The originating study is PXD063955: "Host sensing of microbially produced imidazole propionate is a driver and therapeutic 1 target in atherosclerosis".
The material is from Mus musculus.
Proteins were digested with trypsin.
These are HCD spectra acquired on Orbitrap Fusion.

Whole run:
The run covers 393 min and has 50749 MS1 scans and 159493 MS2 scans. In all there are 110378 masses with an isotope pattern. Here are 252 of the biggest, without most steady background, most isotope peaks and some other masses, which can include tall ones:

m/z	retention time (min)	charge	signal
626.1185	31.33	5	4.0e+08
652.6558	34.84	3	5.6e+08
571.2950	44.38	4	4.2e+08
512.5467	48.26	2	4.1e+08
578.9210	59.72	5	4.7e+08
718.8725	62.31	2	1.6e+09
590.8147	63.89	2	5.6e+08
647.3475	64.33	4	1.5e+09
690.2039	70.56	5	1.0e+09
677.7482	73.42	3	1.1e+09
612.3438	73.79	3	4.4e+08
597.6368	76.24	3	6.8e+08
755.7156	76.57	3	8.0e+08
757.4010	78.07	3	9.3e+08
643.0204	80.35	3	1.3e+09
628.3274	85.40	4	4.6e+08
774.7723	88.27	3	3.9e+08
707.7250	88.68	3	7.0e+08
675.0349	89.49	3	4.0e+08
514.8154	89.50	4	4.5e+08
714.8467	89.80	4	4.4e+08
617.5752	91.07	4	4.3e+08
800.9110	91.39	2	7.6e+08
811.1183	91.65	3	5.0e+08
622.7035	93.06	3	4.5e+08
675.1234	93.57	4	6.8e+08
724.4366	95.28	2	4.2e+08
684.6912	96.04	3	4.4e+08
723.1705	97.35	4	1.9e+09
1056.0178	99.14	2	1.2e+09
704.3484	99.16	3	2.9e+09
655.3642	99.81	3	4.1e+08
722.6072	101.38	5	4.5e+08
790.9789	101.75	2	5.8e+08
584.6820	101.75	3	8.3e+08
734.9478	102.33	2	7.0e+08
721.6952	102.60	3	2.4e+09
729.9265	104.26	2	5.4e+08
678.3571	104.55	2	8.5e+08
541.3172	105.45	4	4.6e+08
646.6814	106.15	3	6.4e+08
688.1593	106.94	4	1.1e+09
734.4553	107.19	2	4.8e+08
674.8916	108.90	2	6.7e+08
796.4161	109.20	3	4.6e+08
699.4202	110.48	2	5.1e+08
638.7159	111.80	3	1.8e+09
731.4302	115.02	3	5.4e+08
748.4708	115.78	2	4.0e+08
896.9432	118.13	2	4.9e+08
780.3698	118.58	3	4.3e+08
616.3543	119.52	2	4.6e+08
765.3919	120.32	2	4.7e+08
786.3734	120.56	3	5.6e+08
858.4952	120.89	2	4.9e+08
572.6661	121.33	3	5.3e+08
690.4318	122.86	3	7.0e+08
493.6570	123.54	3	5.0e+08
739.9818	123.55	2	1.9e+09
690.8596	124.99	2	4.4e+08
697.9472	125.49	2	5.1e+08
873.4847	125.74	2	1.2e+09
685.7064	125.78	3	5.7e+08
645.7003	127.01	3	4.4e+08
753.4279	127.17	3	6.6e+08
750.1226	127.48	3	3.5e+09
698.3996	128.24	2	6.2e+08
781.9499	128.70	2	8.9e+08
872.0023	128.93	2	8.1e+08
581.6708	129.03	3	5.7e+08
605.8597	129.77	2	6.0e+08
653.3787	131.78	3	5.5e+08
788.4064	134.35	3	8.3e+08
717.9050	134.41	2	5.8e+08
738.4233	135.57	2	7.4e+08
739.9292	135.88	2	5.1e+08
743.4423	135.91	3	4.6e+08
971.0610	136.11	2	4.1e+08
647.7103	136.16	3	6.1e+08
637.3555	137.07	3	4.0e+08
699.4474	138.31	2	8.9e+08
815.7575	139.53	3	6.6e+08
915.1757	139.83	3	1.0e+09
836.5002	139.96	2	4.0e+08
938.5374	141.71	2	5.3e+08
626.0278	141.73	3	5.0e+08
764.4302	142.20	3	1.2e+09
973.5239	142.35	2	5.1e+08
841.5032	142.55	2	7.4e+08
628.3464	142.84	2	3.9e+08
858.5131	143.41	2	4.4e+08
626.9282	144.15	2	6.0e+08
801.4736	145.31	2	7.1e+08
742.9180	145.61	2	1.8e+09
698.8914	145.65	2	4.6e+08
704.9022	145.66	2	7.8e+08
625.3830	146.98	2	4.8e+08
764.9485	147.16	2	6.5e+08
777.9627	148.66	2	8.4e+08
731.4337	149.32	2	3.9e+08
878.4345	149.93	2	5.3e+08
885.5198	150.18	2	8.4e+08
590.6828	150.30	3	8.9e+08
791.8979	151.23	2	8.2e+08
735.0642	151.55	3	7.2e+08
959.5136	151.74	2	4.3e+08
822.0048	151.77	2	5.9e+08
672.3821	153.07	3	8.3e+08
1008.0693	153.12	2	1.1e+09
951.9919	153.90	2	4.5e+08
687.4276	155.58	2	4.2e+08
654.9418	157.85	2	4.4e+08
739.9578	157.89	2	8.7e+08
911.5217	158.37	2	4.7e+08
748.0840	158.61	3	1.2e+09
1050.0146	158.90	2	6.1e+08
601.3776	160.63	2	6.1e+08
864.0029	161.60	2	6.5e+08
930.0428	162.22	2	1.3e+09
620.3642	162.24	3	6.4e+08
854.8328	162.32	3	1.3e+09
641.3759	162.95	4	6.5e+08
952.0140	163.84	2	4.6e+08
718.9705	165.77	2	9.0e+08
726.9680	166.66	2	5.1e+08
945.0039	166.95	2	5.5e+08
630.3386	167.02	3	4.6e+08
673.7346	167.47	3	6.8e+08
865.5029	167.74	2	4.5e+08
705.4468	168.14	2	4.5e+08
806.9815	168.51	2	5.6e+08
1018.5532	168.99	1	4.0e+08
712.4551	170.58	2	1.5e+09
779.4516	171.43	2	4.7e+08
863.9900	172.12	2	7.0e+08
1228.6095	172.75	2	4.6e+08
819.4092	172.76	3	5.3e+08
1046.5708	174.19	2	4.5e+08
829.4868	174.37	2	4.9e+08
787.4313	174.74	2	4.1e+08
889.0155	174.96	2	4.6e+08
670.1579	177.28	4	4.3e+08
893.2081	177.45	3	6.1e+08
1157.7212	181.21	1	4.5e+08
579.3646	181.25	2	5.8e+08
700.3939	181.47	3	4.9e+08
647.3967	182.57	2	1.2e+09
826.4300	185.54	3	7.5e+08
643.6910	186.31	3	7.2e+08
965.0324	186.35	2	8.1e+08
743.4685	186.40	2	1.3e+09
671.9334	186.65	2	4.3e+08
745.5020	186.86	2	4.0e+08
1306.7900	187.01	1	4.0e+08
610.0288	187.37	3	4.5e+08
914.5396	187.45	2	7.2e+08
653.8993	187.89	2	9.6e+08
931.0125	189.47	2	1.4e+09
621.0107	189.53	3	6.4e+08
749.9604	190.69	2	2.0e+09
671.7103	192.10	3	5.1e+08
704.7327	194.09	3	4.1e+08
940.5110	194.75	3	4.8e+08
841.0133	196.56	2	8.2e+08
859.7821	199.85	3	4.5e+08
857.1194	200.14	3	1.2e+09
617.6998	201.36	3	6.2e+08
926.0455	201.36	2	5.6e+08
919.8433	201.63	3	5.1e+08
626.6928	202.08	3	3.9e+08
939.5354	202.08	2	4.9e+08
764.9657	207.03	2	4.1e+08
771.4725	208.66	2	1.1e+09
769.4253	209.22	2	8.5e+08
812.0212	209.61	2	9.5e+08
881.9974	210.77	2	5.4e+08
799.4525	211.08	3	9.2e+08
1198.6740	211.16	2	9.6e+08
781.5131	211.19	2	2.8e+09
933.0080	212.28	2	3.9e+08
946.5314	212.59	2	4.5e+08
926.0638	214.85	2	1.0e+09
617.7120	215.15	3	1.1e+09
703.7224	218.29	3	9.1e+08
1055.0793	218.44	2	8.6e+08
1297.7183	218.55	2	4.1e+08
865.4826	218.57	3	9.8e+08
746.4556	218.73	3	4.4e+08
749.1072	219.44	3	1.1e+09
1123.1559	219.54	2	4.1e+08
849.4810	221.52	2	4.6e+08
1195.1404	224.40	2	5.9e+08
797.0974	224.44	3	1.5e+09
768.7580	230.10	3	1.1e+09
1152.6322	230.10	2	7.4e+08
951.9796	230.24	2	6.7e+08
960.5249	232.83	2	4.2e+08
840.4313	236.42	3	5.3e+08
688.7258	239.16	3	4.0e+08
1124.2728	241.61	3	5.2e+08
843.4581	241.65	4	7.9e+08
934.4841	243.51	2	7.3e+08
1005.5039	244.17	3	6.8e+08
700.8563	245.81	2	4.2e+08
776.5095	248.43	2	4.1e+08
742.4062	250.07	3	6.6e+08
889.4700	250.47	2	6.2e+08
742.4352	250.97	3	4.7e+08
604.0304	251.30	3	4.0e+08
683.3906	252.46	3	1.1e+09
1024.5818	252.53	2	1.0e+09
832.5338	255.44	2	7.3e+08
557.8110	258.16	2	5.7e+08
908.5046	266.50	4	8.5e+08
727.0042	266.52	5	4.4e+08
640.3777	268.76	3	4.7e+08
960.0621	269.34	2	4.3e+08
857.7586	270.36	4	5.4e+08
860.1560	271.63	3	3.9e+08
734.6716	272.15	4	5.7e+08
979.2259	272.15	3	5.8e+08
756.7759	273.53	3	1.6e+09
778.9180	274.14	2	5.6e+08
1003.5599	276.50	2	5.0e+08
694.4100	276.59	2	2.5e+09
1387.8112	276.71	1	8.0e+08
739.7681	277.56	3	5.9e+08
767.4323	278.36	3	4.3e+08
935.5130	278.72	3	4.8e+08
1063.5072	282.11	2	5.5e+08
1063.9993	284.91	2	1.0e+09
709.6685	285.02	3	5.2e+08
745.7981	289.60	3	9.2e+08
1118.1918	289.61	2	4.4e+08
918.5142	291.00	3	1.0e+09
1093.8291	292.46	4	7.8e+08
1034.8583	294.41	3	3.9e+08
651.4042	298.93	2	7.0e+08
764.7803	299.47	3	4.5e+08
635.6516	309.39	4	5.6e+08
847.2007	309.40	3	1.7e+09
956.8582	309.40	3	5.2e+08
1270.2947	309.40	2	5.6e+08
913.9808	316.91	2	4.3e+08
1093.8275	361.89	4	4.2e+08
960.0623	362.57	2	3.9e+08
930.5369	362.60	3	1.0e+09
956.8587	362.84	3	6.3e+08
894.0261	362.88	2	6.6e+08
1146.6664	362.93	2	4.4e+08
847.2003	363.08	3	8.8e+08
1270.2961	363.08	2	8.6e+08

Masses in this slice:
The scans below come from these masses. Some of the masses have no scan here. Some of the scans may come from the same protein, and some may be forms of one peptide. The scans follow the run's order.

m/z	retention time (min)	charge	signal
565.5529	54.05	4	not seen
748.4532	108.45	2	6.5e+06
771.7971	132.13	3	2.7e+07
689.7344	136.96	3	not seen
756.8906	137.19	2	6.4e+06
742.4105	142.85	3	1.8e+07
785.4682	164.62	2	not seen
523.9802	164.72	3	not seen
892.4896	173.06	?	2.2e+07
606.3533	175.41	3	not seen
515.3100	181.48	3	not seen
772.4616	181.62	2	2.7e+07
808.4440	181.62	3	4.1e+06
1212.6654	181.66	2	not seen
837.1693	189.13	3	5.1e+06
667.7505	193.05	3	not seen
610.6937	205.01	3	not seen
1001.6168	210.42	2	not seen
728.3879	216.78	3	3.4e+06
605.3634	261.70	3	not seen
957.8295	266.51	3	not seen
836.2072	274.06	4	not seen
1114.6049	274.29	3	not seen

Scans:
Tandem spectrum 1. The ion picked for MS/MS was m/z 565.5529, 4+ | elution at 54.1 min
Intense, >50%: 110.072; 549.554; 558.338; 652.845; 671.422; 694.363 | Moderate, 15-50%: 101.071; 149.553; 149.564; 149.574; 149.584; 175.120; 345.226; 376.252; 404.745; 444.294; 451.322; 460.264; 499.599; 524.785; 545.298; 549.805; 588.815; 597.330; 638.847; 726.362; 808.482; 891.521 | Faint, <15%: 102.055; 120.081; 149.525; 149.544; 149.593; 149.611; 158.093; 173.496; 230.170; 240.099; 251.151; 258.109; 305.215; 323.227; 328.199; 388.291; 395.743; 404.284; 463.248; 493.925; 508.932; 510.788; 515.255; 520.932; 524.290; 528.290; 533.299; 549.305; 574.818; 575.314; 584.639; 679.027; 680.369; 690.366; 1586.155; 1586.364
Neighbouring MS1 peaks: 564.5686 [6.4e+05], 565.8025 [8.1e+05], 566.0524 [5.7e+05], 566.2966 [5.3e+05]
Assignments:
549.554  prec-CH4SO++++
110.072  immonium H
652.845  b8++
558.338  y5+
671.422  y6+
588.815  b7++
549.805  prec-CH4SO++++ M+1
524.785  b6++
808.482  y7+
175.120  y1+
726.362  b9++
444.294  y4+
404.745  y7++
460.264  b5++
101.071  immonium Q
345.226  y3+
891.521  y8-CH4SO+
305.215  intact tag
102.055  immonium E
240.099  internal-EQ-H2O
258.109  internal-EQ
158.093  y1-NH3+
251.151  internal-HL
395.743  b4++
328.199  y3-NH3+
Ranking: {"[+304.2071]-RSELEEQQM[+15.9949]HLNVGLR": 0.99}

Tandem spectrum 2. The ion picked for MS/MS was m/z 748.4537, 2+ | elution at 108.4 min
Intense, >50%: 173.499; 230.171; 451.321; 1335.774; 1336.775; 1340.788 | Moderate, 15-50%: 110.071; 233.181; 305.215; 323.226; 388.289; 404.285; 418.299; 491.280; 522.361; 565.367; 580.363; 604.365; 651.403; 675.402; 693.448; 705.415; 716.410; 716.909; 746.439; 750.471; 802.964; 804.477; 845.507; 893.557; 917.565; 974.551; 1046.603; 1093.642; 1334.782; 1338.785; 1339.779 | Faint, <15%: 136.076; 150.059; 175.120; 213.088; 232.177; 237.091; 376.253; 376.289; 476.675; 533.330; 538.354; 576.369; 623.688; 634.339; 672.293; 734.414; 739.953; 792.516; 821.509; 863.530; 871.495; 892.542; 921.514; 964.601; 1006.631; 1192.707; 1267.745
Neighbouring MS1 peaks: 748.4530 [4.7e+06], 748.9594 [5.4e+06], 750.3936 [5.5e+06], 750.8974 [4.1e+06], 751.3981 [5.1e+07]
Assignments:
451.321  y1+
305.215  intact tag
491.280  b2+
746.439  b5+
604.365  b3+
651.403  y3+
675.402  b4+
974.551  b7+
522.361  y2+
804.477  y5-NH3+
845.507  b6+
750.471  y4+
821.509  y5+
376.253  b1+
892.542  y6+
576.369  a3+
Ranking: {"[+304.2071]-ADLAAVEAK[+304.2071]": 0.99}

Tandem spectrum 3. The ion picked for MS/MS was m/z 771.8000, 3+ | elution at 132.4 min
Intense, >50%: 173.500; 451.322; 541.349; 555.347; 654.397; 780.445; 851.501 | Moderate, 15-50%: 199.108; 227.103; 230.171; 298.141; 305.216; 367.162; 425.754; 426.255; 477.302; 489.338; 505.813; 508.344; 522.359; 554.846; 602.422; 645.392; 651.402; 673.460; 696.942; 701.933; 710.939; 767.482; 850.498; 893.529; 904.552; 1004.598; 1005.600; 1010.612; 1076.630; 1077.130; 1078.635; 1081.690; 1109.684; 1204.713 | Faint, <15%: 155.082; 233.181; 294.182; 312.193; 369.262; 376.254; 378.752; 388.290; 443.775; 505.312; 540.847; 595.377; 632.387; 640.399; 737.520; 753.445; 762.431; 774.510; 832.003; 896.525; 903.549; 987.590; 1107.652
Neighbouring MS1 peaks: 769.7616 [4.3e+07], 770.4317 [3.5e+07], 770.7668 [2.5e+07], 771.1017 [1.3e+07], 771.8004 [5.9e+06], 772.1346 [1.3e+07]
Assignments:
555.347  b5++
451.322  y1+
654.397  b7++
780.445  y4+
1204.713  y8+
893.529  y5+
1109.684  b5+
505.813  b4++
522.359  y2+
651.402  y3+
305.216  intact tag
710.939  b8++
645.392  b7-H2O++
1081.690  a5+
199.108  internal-PT
767.482  b9++
701.933  b8-H2O++
477.302  b3++
1010.612  b4+
896.525  b11++
312.193  internal-PTI
762.431  y4-H2O+
294.182  internal-PTI-H2O
369.262  b1++
737.520  b1+
832.003  b10++
Ranking: {"[+304.2071]-K[+304.2071]SEGVPTILEEAK[+304.2071]": 0.99}

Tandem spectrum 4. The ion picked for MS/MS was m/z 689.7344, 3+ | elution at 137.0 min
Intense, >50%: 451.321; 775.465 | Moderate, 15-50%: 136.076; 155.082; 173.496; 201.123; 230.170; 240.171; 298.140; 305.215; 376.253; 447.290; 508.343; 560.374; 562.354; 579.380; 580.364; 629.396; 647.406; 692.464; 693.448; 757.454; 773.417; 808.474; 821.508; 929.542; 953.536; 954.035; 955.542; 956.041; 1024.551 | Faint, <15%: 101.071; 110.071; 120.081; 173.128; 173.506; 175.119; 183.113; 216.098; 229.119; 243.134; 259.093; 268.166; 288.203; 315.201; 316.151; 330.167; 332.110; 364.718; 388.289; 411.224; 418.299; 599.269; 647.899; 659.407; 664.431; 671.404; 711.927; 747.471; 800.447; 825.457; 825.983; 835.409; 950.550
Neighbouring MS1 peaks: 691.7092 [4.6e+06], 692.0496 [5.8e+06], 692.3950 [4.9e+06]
Assignments:
773.417  y6+
305.215  intact tag
418.299  b1+
288.203  y2+
711.927  b7++
175.119  y1+
647.899  b6++
825.457  y11++
825.983  b9++
101.071  immonium Q
Ranking: {"[+304.2071]-IK[+304.2071]ETVDQVEELR": 0.90}

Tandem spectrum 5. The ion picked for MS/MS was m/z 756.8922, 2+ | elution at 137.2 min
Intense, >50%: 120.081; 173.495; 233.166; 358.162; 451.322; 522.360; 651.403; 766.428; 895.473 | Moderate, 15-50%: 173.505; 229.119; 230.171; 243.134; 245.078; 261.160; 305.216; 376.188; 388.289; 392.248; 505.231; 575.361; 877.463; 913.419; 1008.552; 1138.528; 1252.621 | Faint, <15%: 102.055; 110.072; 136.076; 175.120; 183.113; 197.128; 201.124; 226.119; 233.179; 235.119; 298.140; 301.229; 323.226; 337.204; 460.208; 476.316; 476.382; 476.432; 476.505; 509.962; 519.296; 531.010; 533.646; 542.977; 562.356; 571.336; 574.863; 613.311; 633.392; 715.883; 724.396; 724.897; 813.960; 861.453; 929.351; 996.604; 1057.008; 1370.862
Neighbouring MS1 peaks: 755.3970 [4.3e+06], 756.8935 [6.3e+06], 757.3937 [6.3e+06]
Assignments:
451.322  y1+
895.473  y5+
120.081  immonium F
233.166  a2+
766.428  y4+
522.360  y2+
358.162  internal-LDE
651.403  y3+
245.078  internal-DE
376.188  b3+
261.160  b2+
1008.552  y6+
305.216  intact tag
505.231  b4+
243.134  internal-EL
229.119  internal-LD
1252.621  y8+
877.463  y5-H2O+
633.392  y3-H2O+
102.055  immonium E
201.124  internal-LD-CO
Ranking: {"FLDELEDEAK[+304.2071]": 0.99}

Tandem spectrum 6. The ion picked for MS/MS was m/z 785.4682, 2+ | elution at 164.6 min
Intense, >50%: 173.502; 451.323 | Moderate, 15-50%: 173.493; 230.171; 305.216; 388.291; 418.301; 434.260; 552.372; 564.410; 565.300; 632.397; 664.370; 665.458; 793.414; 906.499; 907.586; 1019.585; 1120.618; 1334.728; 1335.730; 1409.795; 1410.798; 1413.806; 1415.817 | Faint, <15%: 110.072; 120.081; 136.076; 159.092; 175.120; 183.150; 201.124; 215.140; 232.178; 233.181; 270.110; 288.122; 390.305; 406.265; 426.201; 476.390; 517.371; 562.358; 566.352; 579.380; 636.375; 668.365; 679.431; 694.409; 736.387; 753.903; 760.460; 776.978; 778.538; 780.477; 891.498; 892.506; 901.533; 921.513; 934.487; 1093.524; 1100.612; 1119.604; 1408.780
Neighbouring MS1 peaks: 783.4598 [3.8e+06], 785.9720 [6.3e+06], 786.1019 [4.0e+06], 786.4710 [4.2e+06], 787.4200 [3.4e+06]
Assignments:
451.323  y1+
305.216  intact tag
418.301  b1+
632.397  b3+
760.460  b4+
390.305  a1+
517.371  b2+
679.431  y3+
921.513  y5-NH3+
566.352  y2+
891.498  b5+
1119.604  b7+
Ranking: {"[+304.2071]-LVDQMIDK[+304.2071]": 0.90}
Apparently also in the isolation window: [+304.2071]-EMVEIITK[+304.2071], charge 2, m/z 785.97; its peaks: y2+ 552.372, b2+ 565.300, b3+ 664.370, y3+ 665.458, y4+ 778.538, b4+ 793.414, b5+ 906.499, y5+ 907.586, b6+ 1019.585

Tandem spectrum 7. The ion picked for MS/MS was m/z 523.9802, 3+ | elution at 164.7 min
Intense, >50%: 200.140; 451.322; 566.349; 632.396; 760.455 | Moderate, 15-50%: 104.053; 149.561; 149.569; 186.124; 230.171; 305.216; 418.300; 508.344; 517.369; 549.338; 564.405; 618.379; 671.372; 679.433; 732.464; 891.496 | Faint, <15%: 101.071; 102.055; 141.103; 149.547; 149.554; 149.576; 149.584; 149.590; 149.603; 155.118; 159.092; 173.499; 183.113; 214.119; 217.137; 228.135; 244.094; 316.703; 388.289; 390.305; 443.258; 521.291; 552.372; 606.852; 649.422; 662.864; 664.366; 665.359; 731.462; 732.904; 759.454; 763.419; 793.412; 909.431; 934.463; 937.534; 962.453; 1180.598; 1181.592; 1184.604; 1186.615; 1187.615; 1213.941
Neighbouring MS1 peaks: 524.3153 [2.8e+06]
Same neutral mass as scan 6, at another charge and at about the same time. Recurring here: scan 6's b1+, b2+, b3+, b4+, b5+, y1+, y2+ and y3+.
Assignments:
451.322  y1+
760.455  b4+
566.349  y2+
632.396  b3+
418.300  b1+
517.369  b2+
679.433  y3+
104.053  immonium M
891.496  b5+
732.464  a4+
305.216  intact tag
390.305  a1+
101.071  immonium Q
244.094  internal-DQ
Ranking: {"[+304.2071]-LVDQMIDK[+304.2071]": 0.90}

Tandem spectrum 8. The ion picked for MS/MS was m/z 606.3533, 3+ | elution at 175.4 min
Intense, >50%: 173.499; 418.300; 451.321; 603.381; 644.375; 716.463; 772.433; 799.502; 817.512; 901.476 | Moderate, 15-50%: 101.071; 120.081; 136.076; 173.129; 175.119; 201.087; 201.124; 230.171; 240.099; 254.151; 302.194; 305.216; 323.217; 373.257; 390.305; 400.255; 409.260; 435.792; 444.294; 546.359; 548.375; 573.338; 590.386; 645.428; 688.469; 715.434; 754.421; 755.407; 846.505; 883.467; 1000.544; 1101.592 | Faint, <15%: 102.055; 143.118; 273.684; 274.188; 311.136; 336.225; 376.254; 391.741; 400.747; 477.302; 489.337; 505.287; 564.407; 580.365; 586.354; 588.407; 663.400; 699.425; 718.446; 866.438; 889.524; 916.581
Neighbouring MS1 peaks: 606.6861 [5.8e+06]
Assignments:
603.381  b3+
901.476  y8+
799.502  b5-H2O+
772.433  y7+
418.300  b1+
716.463  b4+
644.375  y6+
817.512  b5+
546.359  b2+
444.294  y4+
573.338  y5+
1101.592  y10+
175.119  y1+
1000.544  y9+
305.216  intact tag
688.469  a4+
883.467  y8-H2O+
173.129  internal-TV-CO
201.124  internal-TV
390.305  a1+
755.407  y7-NH3+
101.071  immonium Q
201.087  internal-AE
373.257  y3+
754.421  y7-H2O+
274.188  y2+
102.055  immonium E
916.581  b6+
586.354  b3-NH3+
Ranking: {"[+304.2071]-IQGLTVEQAEAVVR": 0.99}

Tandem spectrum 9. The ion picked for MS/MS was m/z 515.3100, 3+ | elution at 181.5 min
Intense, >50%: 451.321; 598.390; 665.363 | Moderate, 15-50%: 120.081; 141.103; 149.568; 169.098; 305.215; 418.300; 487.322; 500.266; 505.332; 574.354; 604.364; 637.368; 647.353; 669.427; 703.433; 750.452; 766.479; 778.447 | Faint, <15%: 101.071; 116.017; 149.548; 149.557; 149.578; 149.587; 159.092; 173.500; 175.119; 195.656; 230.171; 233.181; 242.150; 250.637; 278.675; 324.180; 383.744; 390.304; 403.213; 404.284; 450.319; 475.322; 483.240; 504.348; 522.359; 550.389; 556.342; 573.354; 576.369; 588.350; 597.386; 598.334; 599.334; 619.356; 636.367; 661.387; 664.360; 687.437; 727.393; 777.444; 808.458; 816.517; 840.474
Assignments:
665.363  b3+
598.390  y2+
451.321  y1+
766.479  y4+
669.427  y3+
637.368  a3+
418.300  b1+
778.447  b4+
120.081  immonium F
505.332  b2+
141.103  internal-PA-CO
169.098  internal-PA
487.322  b2-H2O+
305.215  intact tag
750.452  a4+
647.353  b3-H2O+
383.744  y4++
390.304  a1+
Ranking: {"[+304.2071]-LSC[+57.0215]LPAFK[+304.2071]": 0.99}

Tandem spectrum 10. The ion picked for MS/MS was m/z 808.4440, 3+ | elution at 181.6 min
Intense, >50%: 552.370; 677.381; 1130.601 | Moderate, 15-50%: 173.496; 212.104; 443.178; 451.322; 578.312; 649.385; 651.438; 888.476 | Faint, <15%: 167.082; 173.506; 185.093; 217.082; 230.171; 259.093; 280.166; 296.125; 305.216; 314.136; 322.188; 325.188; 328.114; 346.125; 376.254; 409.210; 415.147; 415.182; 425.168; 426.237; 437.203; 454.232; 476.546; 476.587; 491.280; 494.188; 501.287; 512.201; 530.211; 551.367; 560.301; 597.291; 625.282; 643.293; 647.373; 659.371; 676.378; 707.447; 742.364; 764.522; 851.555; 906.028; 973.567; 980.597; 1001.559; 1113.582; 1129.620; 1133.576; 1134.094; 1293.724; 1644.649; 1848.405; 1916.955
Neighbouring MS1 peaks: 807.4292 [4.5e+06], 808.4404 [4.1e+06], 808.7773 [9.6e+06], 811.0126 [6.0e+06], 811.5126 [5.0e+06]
Assignments:
677.381  b4+
552.370  y2+
1130.601  b8+
651.438  y3+
451.322  y1+
578.312  b3+
649.385  a4+
888.476  b6+
212.104  internal-PN
443.178  internal-EPSE
764.522  y4+
659.371  b4-H2O+
491.280  b2+
296.125  internal-EPS-H2O
1001.559  b7+
1293.724  y9+
185.093  internal-PS
851.555  y5+
314.136  internal-EPS
454.232  internal-PNLE
325.188  internal-PNL
530.211  internal-PSEES
376.254  b1+
167.082  internal-PS-H2O
305.216  intact tag
980.597  y6+
560.301  b3-H2O+
217.082  internal-SE
643.293  internal-PSEESL
1113.582  b8-NH3+
328.114  internal-SEE-H2O
346.125  internal-SEE
259.093  internal-EE
647.373  y9++
973.567  a7+
Ranking: {"[+304.2071]-ADSVPNLEPSEESLVTK[+304.2071]": 0.99}

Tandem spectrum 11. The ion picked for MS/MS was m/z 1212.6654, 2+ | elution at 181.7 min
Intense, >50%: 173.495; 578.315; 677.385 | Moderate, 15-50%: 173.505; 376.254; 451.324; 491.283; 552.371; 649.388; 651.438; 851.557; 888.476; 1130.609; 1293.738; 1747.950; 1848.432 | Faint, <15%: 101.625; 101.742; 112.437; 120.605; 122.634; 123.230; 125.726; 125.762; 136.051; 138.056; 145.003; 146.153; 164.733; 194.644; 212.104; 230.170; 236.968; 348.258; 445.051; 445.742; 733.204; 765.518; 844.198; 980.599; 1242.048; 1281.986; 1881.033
Assignments:
677.385  b4+
578.315  b3+
649.388  a4+
491.283  b2+
552.371  y2+
1293.738  y9+
451.324  y1+
651.438  y3+
376.254  b1+
851.557  y5+
1130.609  b8+
888.476  b6+
212.104  internal-PN
980.599  y6+
348.258  a1+
Ranking: {"[+304.2071]-ADSVPNLEPSEESLVTK[+304.2071] isolated at M+1": 0.99}

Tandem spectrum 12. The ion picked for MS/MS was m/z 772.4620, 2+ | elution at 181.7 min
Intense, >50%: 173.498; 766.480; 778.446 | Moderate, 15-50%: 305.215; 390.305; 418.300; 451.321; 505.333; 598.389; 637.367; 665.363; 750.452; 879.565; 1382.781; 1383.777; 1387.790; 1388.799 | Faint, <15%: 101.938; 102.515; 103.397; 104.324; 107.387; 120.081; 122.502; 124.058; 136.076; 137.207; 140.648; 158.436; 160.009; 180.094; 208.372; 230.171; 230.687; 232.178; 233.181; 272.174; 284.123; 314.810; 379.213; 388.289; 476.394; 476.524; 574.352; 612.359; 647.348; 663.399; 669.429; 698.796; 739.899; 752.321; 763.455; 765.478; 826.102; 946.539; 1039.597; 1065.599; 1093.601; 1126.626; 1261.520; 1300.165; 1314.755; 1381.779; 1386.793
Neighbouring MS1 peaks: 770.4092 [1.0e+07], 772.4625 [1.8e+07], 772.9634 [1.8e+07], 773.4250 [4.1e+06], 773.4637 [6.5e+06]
Same neutral mass as scan 9, in a different charge state and at about the same time. Shared peaks include scan 9's b1+, b2+, b3+, b4+, y1+, y2+, y3+ and y4+.
Assignments:
766.480  y4+
778.446  b4+
665.363  b3+
418.300  b1+
451.321  y1+
305.215  intact tag
598.389  y2+
750.452  a4+
879.565  y5+
390.305  a1+
505.333  b2+
637.367  a3+
1126.626  y7+
1093.601  b7+
946.539  b6+
1039.597  y6+
647.348  b3-H2O+
669.429  y3+
763.455  prec-H2O++
120.081  immonium F
Ranking: {"[+304.2071]-LSC[+57.0215]LPAFK[+304.2071]": 0.99}

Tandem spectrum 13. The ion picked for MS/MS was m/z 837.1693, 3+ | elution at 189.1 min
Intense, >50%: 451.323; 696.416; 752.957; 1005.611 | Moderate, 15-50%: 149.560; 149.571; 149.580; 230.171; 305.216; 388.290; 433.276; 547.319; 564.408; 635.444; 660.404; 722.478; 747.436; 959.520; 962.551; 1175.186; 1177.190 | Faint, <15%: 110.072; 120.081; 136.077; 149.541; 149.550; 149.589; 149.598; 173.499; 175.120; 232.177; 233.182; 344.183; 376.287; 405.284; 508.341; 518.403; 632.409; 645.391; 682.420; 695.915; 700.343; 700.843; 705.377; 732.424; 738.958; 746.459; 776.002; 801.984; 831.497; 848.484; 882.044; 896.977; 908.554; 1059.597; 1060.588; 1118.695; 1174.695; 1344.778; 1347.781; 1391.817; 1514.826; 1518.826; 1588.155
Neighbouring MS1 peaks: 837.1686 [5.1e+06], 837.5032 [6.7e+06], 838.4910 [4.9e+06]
Assignments:
1005.611  y6+
752.957  b8++
696.416  b7++
451.323  y1+
305.216  intact tag
660.404  b3+
433.276  b1+
564.408  y2+
747.436  b4+
722.478  y4+
547.319  b2+
635.444  y3+
959.520  b6+
882.044  y10++
908.554  y5+
632.409  a3+
776.002  y8++
645.391  internal-PDK[+304.2071]
1118.695  y7+
1391.817  b7+
732.424  internal-SPDK[+304.2071]
831.497  prec-NH3+++
405.284  a1+
Ranking: {"[+304.2071]-QNISPDK[+304.2071]IPWSALK[+304.2071]": 0.99}

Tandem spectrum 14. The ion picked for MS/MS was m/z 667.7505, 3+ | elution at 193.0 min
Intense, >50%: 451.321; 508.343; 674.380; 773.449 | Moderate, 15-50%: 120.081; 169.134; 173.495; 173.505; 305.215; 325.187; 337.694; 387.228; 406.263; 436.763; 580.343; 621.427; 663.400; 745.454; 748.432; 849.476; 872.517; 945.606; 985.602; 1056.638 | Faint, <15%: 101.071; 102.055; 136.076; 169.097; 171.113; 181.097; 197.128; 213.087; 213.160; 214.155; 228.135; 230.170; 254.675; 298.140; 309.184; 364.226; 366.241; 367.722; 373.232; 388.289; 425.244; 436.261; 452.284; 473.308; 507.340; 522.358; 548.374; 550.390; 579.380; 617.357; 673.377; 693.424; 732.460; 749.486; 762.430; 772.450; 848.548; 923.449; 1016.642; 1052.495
Assignments:
508.343  y2+
451.321  y1+
773.449  b5+
674.380  b4+
872.517  b6+
945.606  y6+
621.427  y3+
985.602  b7+
580.343  internal-PNGVVL
406.263  b1+
325.187  internal-PVQ
1056.638  b8+
305.215  intact tag
169.134  internal-PV-CO
745.454  a5+
197.128  internal-PV
749.486  y4+
473.308  y6++
169.097  internal-AP
732.460  y4-NH3+
848.548  y5+
1016.642  y7+
254.675  y2++
171.113  internal-LG
617.357  b3+
228.135  internal-VQ
213.160  internal-VL
101.071  immonium Q
Ranking: {"[+304.2071]-TPNGVVLAPVQLGK[+304.2071]": 0.99}

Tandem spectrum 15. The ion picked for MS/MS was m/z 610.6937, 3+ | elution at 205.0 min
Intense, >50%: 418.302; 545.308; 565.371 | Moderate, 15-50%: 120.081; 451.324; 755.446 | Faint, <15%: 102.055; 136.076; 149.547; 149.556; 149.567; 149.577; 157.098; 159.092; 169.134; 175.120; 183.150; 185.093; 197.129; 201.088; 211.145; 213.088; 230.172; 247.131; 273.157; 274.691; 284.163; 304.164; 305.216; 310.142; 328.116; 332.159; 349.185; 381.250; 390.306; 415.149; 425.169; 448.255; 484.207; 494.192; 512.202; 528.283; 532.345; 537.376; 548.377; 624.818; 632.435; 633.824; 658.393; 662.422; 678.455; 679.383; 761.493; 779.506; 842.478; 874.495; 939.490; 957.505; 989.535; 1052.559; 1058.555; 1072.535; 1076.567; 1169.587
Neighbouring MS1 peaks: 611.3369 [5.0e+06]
Assignments:
565.371  b2+
418.302  b1+
451.324  y1+
120.081  immonium F
548.377  y2+
537.376  a2+
390.306  a1+
305.216  intact tag
678.455  b3+
662.422  y3+
761.493  b4-H2O+
779.506  b4+
274.691  y2++
102.055  immonium E
Ranking: {"[+304.2071]-LFLTM[+15.9949]EINPK[+304.2071]": 0.99}
Apparently also in the isolation window: [+304.2071]-LFPPDDSPLPVSSR, charge 3, m/z 611.00; its peaks: y1+ 175.120, y3+ 349.185, y4+ 448.255, y5+ 545.308, y6+ 658.393, y7+ 755.446, y8+ 842.478, y9+ 957.505, b6+ 989.535, y10+ 1072.535, b7+ 1076.567, y11+ 1169.587

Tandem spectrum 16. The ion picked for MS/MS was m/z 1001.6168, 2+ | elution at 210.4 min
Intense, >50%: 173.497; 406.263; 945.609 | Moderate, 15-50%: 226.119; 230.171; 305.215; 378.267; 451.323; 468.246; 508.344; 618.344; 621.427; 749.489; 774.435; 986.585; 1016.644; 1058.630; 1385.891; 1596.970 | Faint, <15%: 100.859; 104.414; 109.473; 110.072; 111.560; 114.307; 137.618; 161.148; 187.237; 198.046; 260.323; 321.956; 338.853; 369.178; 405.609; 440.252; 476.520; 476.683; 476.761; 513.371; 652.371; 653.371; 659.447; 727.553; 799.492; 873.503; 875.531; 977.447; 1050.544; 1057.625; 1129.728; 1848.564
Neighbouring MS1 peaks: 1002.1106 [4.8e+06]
Relative to scan 14, this peptide measures about 0.99 Da heavier. The peaks in common include scan 14's b1+, y1+, y2+, y3+, y4+, y6+ and y7+. Shifted by that mass: scan 14's b3+ to 618.344, b5+ to 774.435, b6+ to 873.503, b7+ to 986.585, b8+ to 1057.625.
Assignments:
406.263  b1+
945.609  y6+
618.344  b3+
451.323  y1+
508.344  y2+
1016.644  y7+
305.215  intact tag
621.427  y3+
1596.970  y13+
749.489  y4+
378.267  a1+
774.435  b5+
986.585  b7+
468.246  internal-PN[+0.9840]GVV
369.178  internal-PN[+0.9840]GV
1129.728  y8+
1057.625  b8+
873.503  b6+
Ranking: {"[+304.2071]-TPN[+0.9840]GVVLAPVQLGK[+304.2071]": 0.98}

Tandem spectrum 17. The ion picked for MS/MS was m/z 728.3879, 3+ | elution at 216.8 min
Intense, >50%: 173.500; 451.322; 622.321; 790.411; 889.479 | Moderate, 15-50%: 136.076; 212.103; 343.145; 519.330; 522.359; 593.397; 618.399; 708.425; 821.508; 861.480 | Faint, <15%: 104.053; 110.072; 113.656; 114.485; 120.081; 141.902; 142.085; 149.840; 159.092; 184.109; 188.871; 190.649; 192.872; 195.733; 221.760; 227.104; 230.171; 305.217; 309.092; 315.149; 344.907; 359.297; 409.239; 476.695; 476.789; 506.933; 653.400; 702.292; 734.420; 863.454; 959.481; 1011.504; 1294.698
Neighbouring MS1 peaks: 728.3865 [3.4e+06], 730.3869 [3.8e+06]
Assignments:
451.322  y1+
889.479  b6+
790.411  b5+
622.321  b3+
212.103  internal-PN
708.425  y4+
522.359  y2+
343.145  internal-PNM
861.480  a6+
593.397  y3+
821.508  y5+
305.217  intact tag
184.109  internal-PN-CO
1294.698  y9+
104.053  immonium M
Ranking: {"[+304.2071]-AMDPAVPNMMIDAAK[+304.2071]": 0.99}

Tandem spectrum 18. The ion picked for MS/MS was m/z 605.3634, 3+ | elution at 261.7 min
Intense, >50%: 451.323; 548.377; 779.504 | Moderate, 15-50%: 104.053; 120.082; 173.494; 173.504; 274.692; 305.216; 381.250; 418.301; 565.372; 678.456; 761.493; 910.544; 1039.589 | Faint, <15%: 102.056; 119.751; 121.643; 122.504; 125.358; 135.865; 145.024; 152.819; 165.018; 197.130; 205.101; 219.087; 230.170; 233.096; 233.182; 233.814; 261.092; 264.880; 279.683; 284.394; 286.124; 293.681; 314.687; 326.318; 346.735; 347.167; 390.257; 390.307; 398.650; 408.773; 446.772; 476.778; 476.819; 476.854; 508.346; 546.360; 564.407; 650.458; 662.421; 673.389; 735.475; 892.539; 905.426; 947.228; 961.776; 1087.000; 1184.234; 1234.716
Relative to scan 15, this peptide measures about 15.99 Da lighter. Shared peaks include scan 15's b1+, b2+, b3+, b4+, y1+, y2+, y2++ and y3+.
Assignments:
548.377  y2+
451.323  y1+
779.504  b4+
761.493  b4-H2O+
678.456  b3+
565.372  b2+
1039.589  b6+
418.301  b1+
274.692  y2++
104.053  immonium M
120.082  immonium F
305.216  intact tag
910.544  b5+
261.092  internal-ME
233.096  internal-TM
662.421  y3+
102.056  immonium E
205.101  internal-TM-CO
892.539  b5-H2O+
390.307  a1+
650.458  a3+
Ranking: {"[+304.2071]-LFLTMEINPK[+304.2071]": 0.99}

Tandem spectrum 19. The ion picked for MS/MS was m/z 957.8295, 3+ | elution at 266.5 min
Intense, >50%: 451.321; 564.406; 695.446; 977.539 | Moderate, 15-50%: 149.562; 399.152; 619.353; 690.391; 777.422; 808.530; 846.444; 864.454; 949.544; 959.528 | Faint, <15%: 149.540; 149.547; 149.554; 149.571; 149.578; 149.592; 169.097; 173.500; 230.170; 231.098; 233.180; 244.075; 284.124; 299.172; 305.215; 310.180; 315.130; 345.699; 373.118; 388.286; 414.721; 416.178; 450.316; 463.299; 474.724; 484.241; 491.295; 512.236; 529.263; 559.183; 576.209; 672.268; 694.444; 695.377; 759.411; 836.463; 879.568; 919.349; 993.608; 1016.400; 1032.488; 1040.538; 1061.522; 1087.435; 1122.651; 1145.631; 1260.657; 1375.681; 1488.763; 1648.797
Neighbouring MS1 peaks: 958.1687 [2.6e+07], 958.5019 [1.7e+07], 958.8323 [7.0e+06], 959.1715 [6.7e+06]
Assignments:
977.539  b6+
695.446  y3+
451.321  y1+
564.406  y2+
864.454  b5+
399.152  internal-PADD
808.530  y4+
959.528  b6-H2O+
846.444  b5-H2O+
619.353  b2+
690.391  b3+
949.544  a6+
777.422  b4+
491.295  b1+
512.236  internal-PADDL
879.568  y5+
1375.681  b10+
1488.763  b11+
993.608  y6+
284.124  internal-PAD
305.215  intact tag
1145.631  b8+
416.178  internal-TENA
1260.657  b9+
169.097  internal-PA
759.411  b4-H2O+
1122.651  y7+
463.299  a1+
836.463  a5+
672.268  internal-PADDLC[+57.0215]
299.172  internal-NAI
1648.797  b12+
315.130  internal-ENA
231.098  internal-TE
Ranking: {"[+304.2071]-WQASSLPADDLC[+57.0215]TENAIMLK[+304.2071]": 0.99}

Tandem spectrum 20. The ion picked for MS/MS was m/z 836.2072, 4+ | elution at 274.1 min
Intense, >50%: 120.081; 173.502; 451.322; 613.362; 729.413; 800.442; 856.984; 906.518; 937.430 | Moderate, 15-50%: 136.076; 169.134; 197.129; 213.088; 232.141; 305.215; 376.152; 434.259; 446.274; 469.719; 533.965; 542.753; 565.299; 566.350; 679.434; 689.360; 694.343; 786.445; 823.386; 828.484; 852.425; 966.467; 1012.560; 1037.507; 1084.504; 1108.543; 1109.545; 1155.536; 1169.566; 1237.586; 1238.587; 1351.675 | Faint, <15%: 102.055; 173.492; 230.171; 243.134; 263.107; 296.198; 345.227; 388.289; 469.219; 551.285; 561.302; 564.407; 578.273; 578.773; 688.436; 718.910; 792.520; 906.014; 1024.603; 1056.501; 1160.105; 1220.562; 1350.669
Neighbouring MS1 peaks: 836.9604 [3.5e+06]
Assignments:
906.518  b10++
451.322  y1+
856.984  b9++
613.362  b5++
800.442  b8++
729.413  y3+
566.350  y2+
828.484  y4+
136.076  immonium Y
1012.560  b12++
376.152  internal-PDY
305.215  intact tag
718.910  b7++
1024.603  y6+
296.198  internal-PVV
551.285  b2+
102.055  immonium E
Ranking: {"[+304.2071]-MDLEK[+304.2071]PNYIVPDYMPVVYDK[+304.2071]": 0.99}
Apparently also in the isolation window: [+304.2071]-EMEENFALEAANYQDTIGR, charge 3, m/z 835.73; its peaks: y2+ 232.141, y3+ 345.227, y4+ 446.274, y5+ 561.302, b2+ 565.299, y6+ 689.360, b3+ 694.343, b4+ 823.386, y7+ 852.425, b5+ 937.430, y8+ 966.467, y9+ 1037.507, b6+ 1084.504, y10+ 1108.543, b7+ 1155.536, y11+ 1237.586, y12+ 1350.669

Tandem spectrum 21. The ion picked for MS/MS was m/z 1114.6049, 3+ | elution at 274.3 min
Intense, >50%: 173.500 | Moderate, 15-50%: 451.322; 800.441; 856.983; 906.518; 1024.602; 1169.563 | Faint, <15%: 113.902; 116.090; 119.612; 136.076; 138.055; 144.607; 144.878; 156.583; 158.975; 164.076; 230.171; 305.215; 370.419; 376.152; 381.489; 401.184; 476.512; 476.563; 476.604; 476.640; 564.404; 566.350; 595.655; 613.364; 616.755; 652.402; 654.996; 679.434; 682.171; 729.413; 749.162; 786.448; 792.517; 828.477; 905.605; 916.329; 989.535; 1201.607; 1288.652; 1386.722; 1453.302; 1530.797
Same neutral mass as scan 20, in a different charge state and at about the same time. Shared peaks include scan 20's b8++, b9++, b10++, y1+, y2+, y3+, y4+ and y6+.
Assignments:
451.322  y1+
906.518  b10++
856.983  b9++
800.441  b8++
1024.602  y6+
729.413  y3+
828.477  y4+
1530.797  y10+
305.215  intact tag
376.152  internal-PDY
613.364  b5++
136.076  immonium Y
566.350  y2+
Ranking: {"[+304.2071]-MDLEK[+304.2071]PNYIVPDYMPVVYDK[+304.2071]": 0.90}

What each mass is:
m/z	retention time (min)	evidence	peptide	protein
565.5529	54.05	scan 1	[+304.2071]-RSELEEQQM[+15.9949]HLNVGLR	Dync1h1
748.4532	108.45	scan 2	[+304.2071]-ADLAAVEAK[+304.2071]	Dync1h1
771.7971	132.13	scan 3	[+304.2071]-K[+304.2071]SEGVPTILEEAK[+304.2071]	Diaph1
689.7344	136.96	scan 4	[+304.2071]-IK[+304.2071]ETVDQVEELR	Dync1h1
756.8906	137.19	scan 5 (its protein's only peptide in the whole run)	FLDELEDEAK[+304.2071]	Coa3 (rests on one peptide)
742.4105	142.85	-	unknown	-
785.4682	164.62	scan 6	[+304.2071]-LVDQMIDK[+304.2071]	Diaph1
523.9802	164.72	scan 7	[+304.2071]-LVDQMIDK[+304.2071]	Diaph1
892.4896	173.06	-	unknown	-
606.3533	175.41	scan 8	[+304.2071]-IQGLTVEQAEAVVR	Dync1h1
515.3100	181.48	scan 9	[+304.2071]-LSC[+57.0215]LPAFK[+304.2071]	Dync1h1
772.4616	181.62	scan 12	[+304.2071]-LSC[+57.0215]LPAFK[+304.2071]	Dync1h1
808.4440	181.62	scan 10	[+304.2071]-ADSVPNLEPSEESLVTK[+304.2071]	Lnpk
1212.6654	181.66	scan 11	[+304.2071]-ADSVPNLEPSEESLVTK[+304.2071] isolated at M+1	Lnpk
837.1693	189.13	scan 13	[+304.2071]-QNISPDK[+304.2071]IPWSALK[+304.2071]	Dync1h1
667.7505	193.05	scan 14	[+304.2071]-TPNGVVLAPVQLGK[+304.2071]	Dync1h1
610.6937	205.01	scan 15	[+304.2071]-LFLTM[+15.9949]EINPK[+304.2071]	Dync1h1
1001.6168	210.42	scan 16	[+304.2071]-TPN[+0.9840]GVVLAPVQLGK[+304.2071]	Dync1h1
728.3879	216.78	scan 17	[+304.2071]-AMDPAVPNMMIDAAK[+304.2071]	Diaph1
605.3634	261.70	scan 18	[+304.2071]-LFLTMEINPK[+304.2071]	Dync1h1
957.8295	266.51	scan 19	[+304.2071]-WQASSLPADDLC[+57.0215]TENAIMLK[+304.2071]	Dync1h1
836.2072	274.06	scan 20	[+304.2071]-MDLEK[+304.2071]PNYIVPDYMPVVYDK[+304.2071]	Dync1h1
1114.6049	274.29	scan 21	[+304.2071]-MDLEK[+304.2071]PNYIVPDYMPVVYDK[+304.2071]	Dync1h1

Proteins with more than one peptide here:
- Scans 1, 2, 4, 8, 9, 12, 13, 14, 15, 16, 18, 19, 20 and 21: 10 peptides of Cytoplasmic dynein 1 heavy chain 1 (Dync1h1, Q9JHU4). These scans cover residues 2642-2655, 3111-3130, 3189-3204, 3206-3217, 3461-3469, 3560-3579, 3922-3943, 4122-4131 and 4229-4242 of its 4644 residues.
- Scans 3, 6, 7 and 17: 3 peptides of Protein diaphanous homolog 1 (Diaph1, O08808). These scans cover residues 238-252, 455-462 and 1236-1248 of its 1255 residues.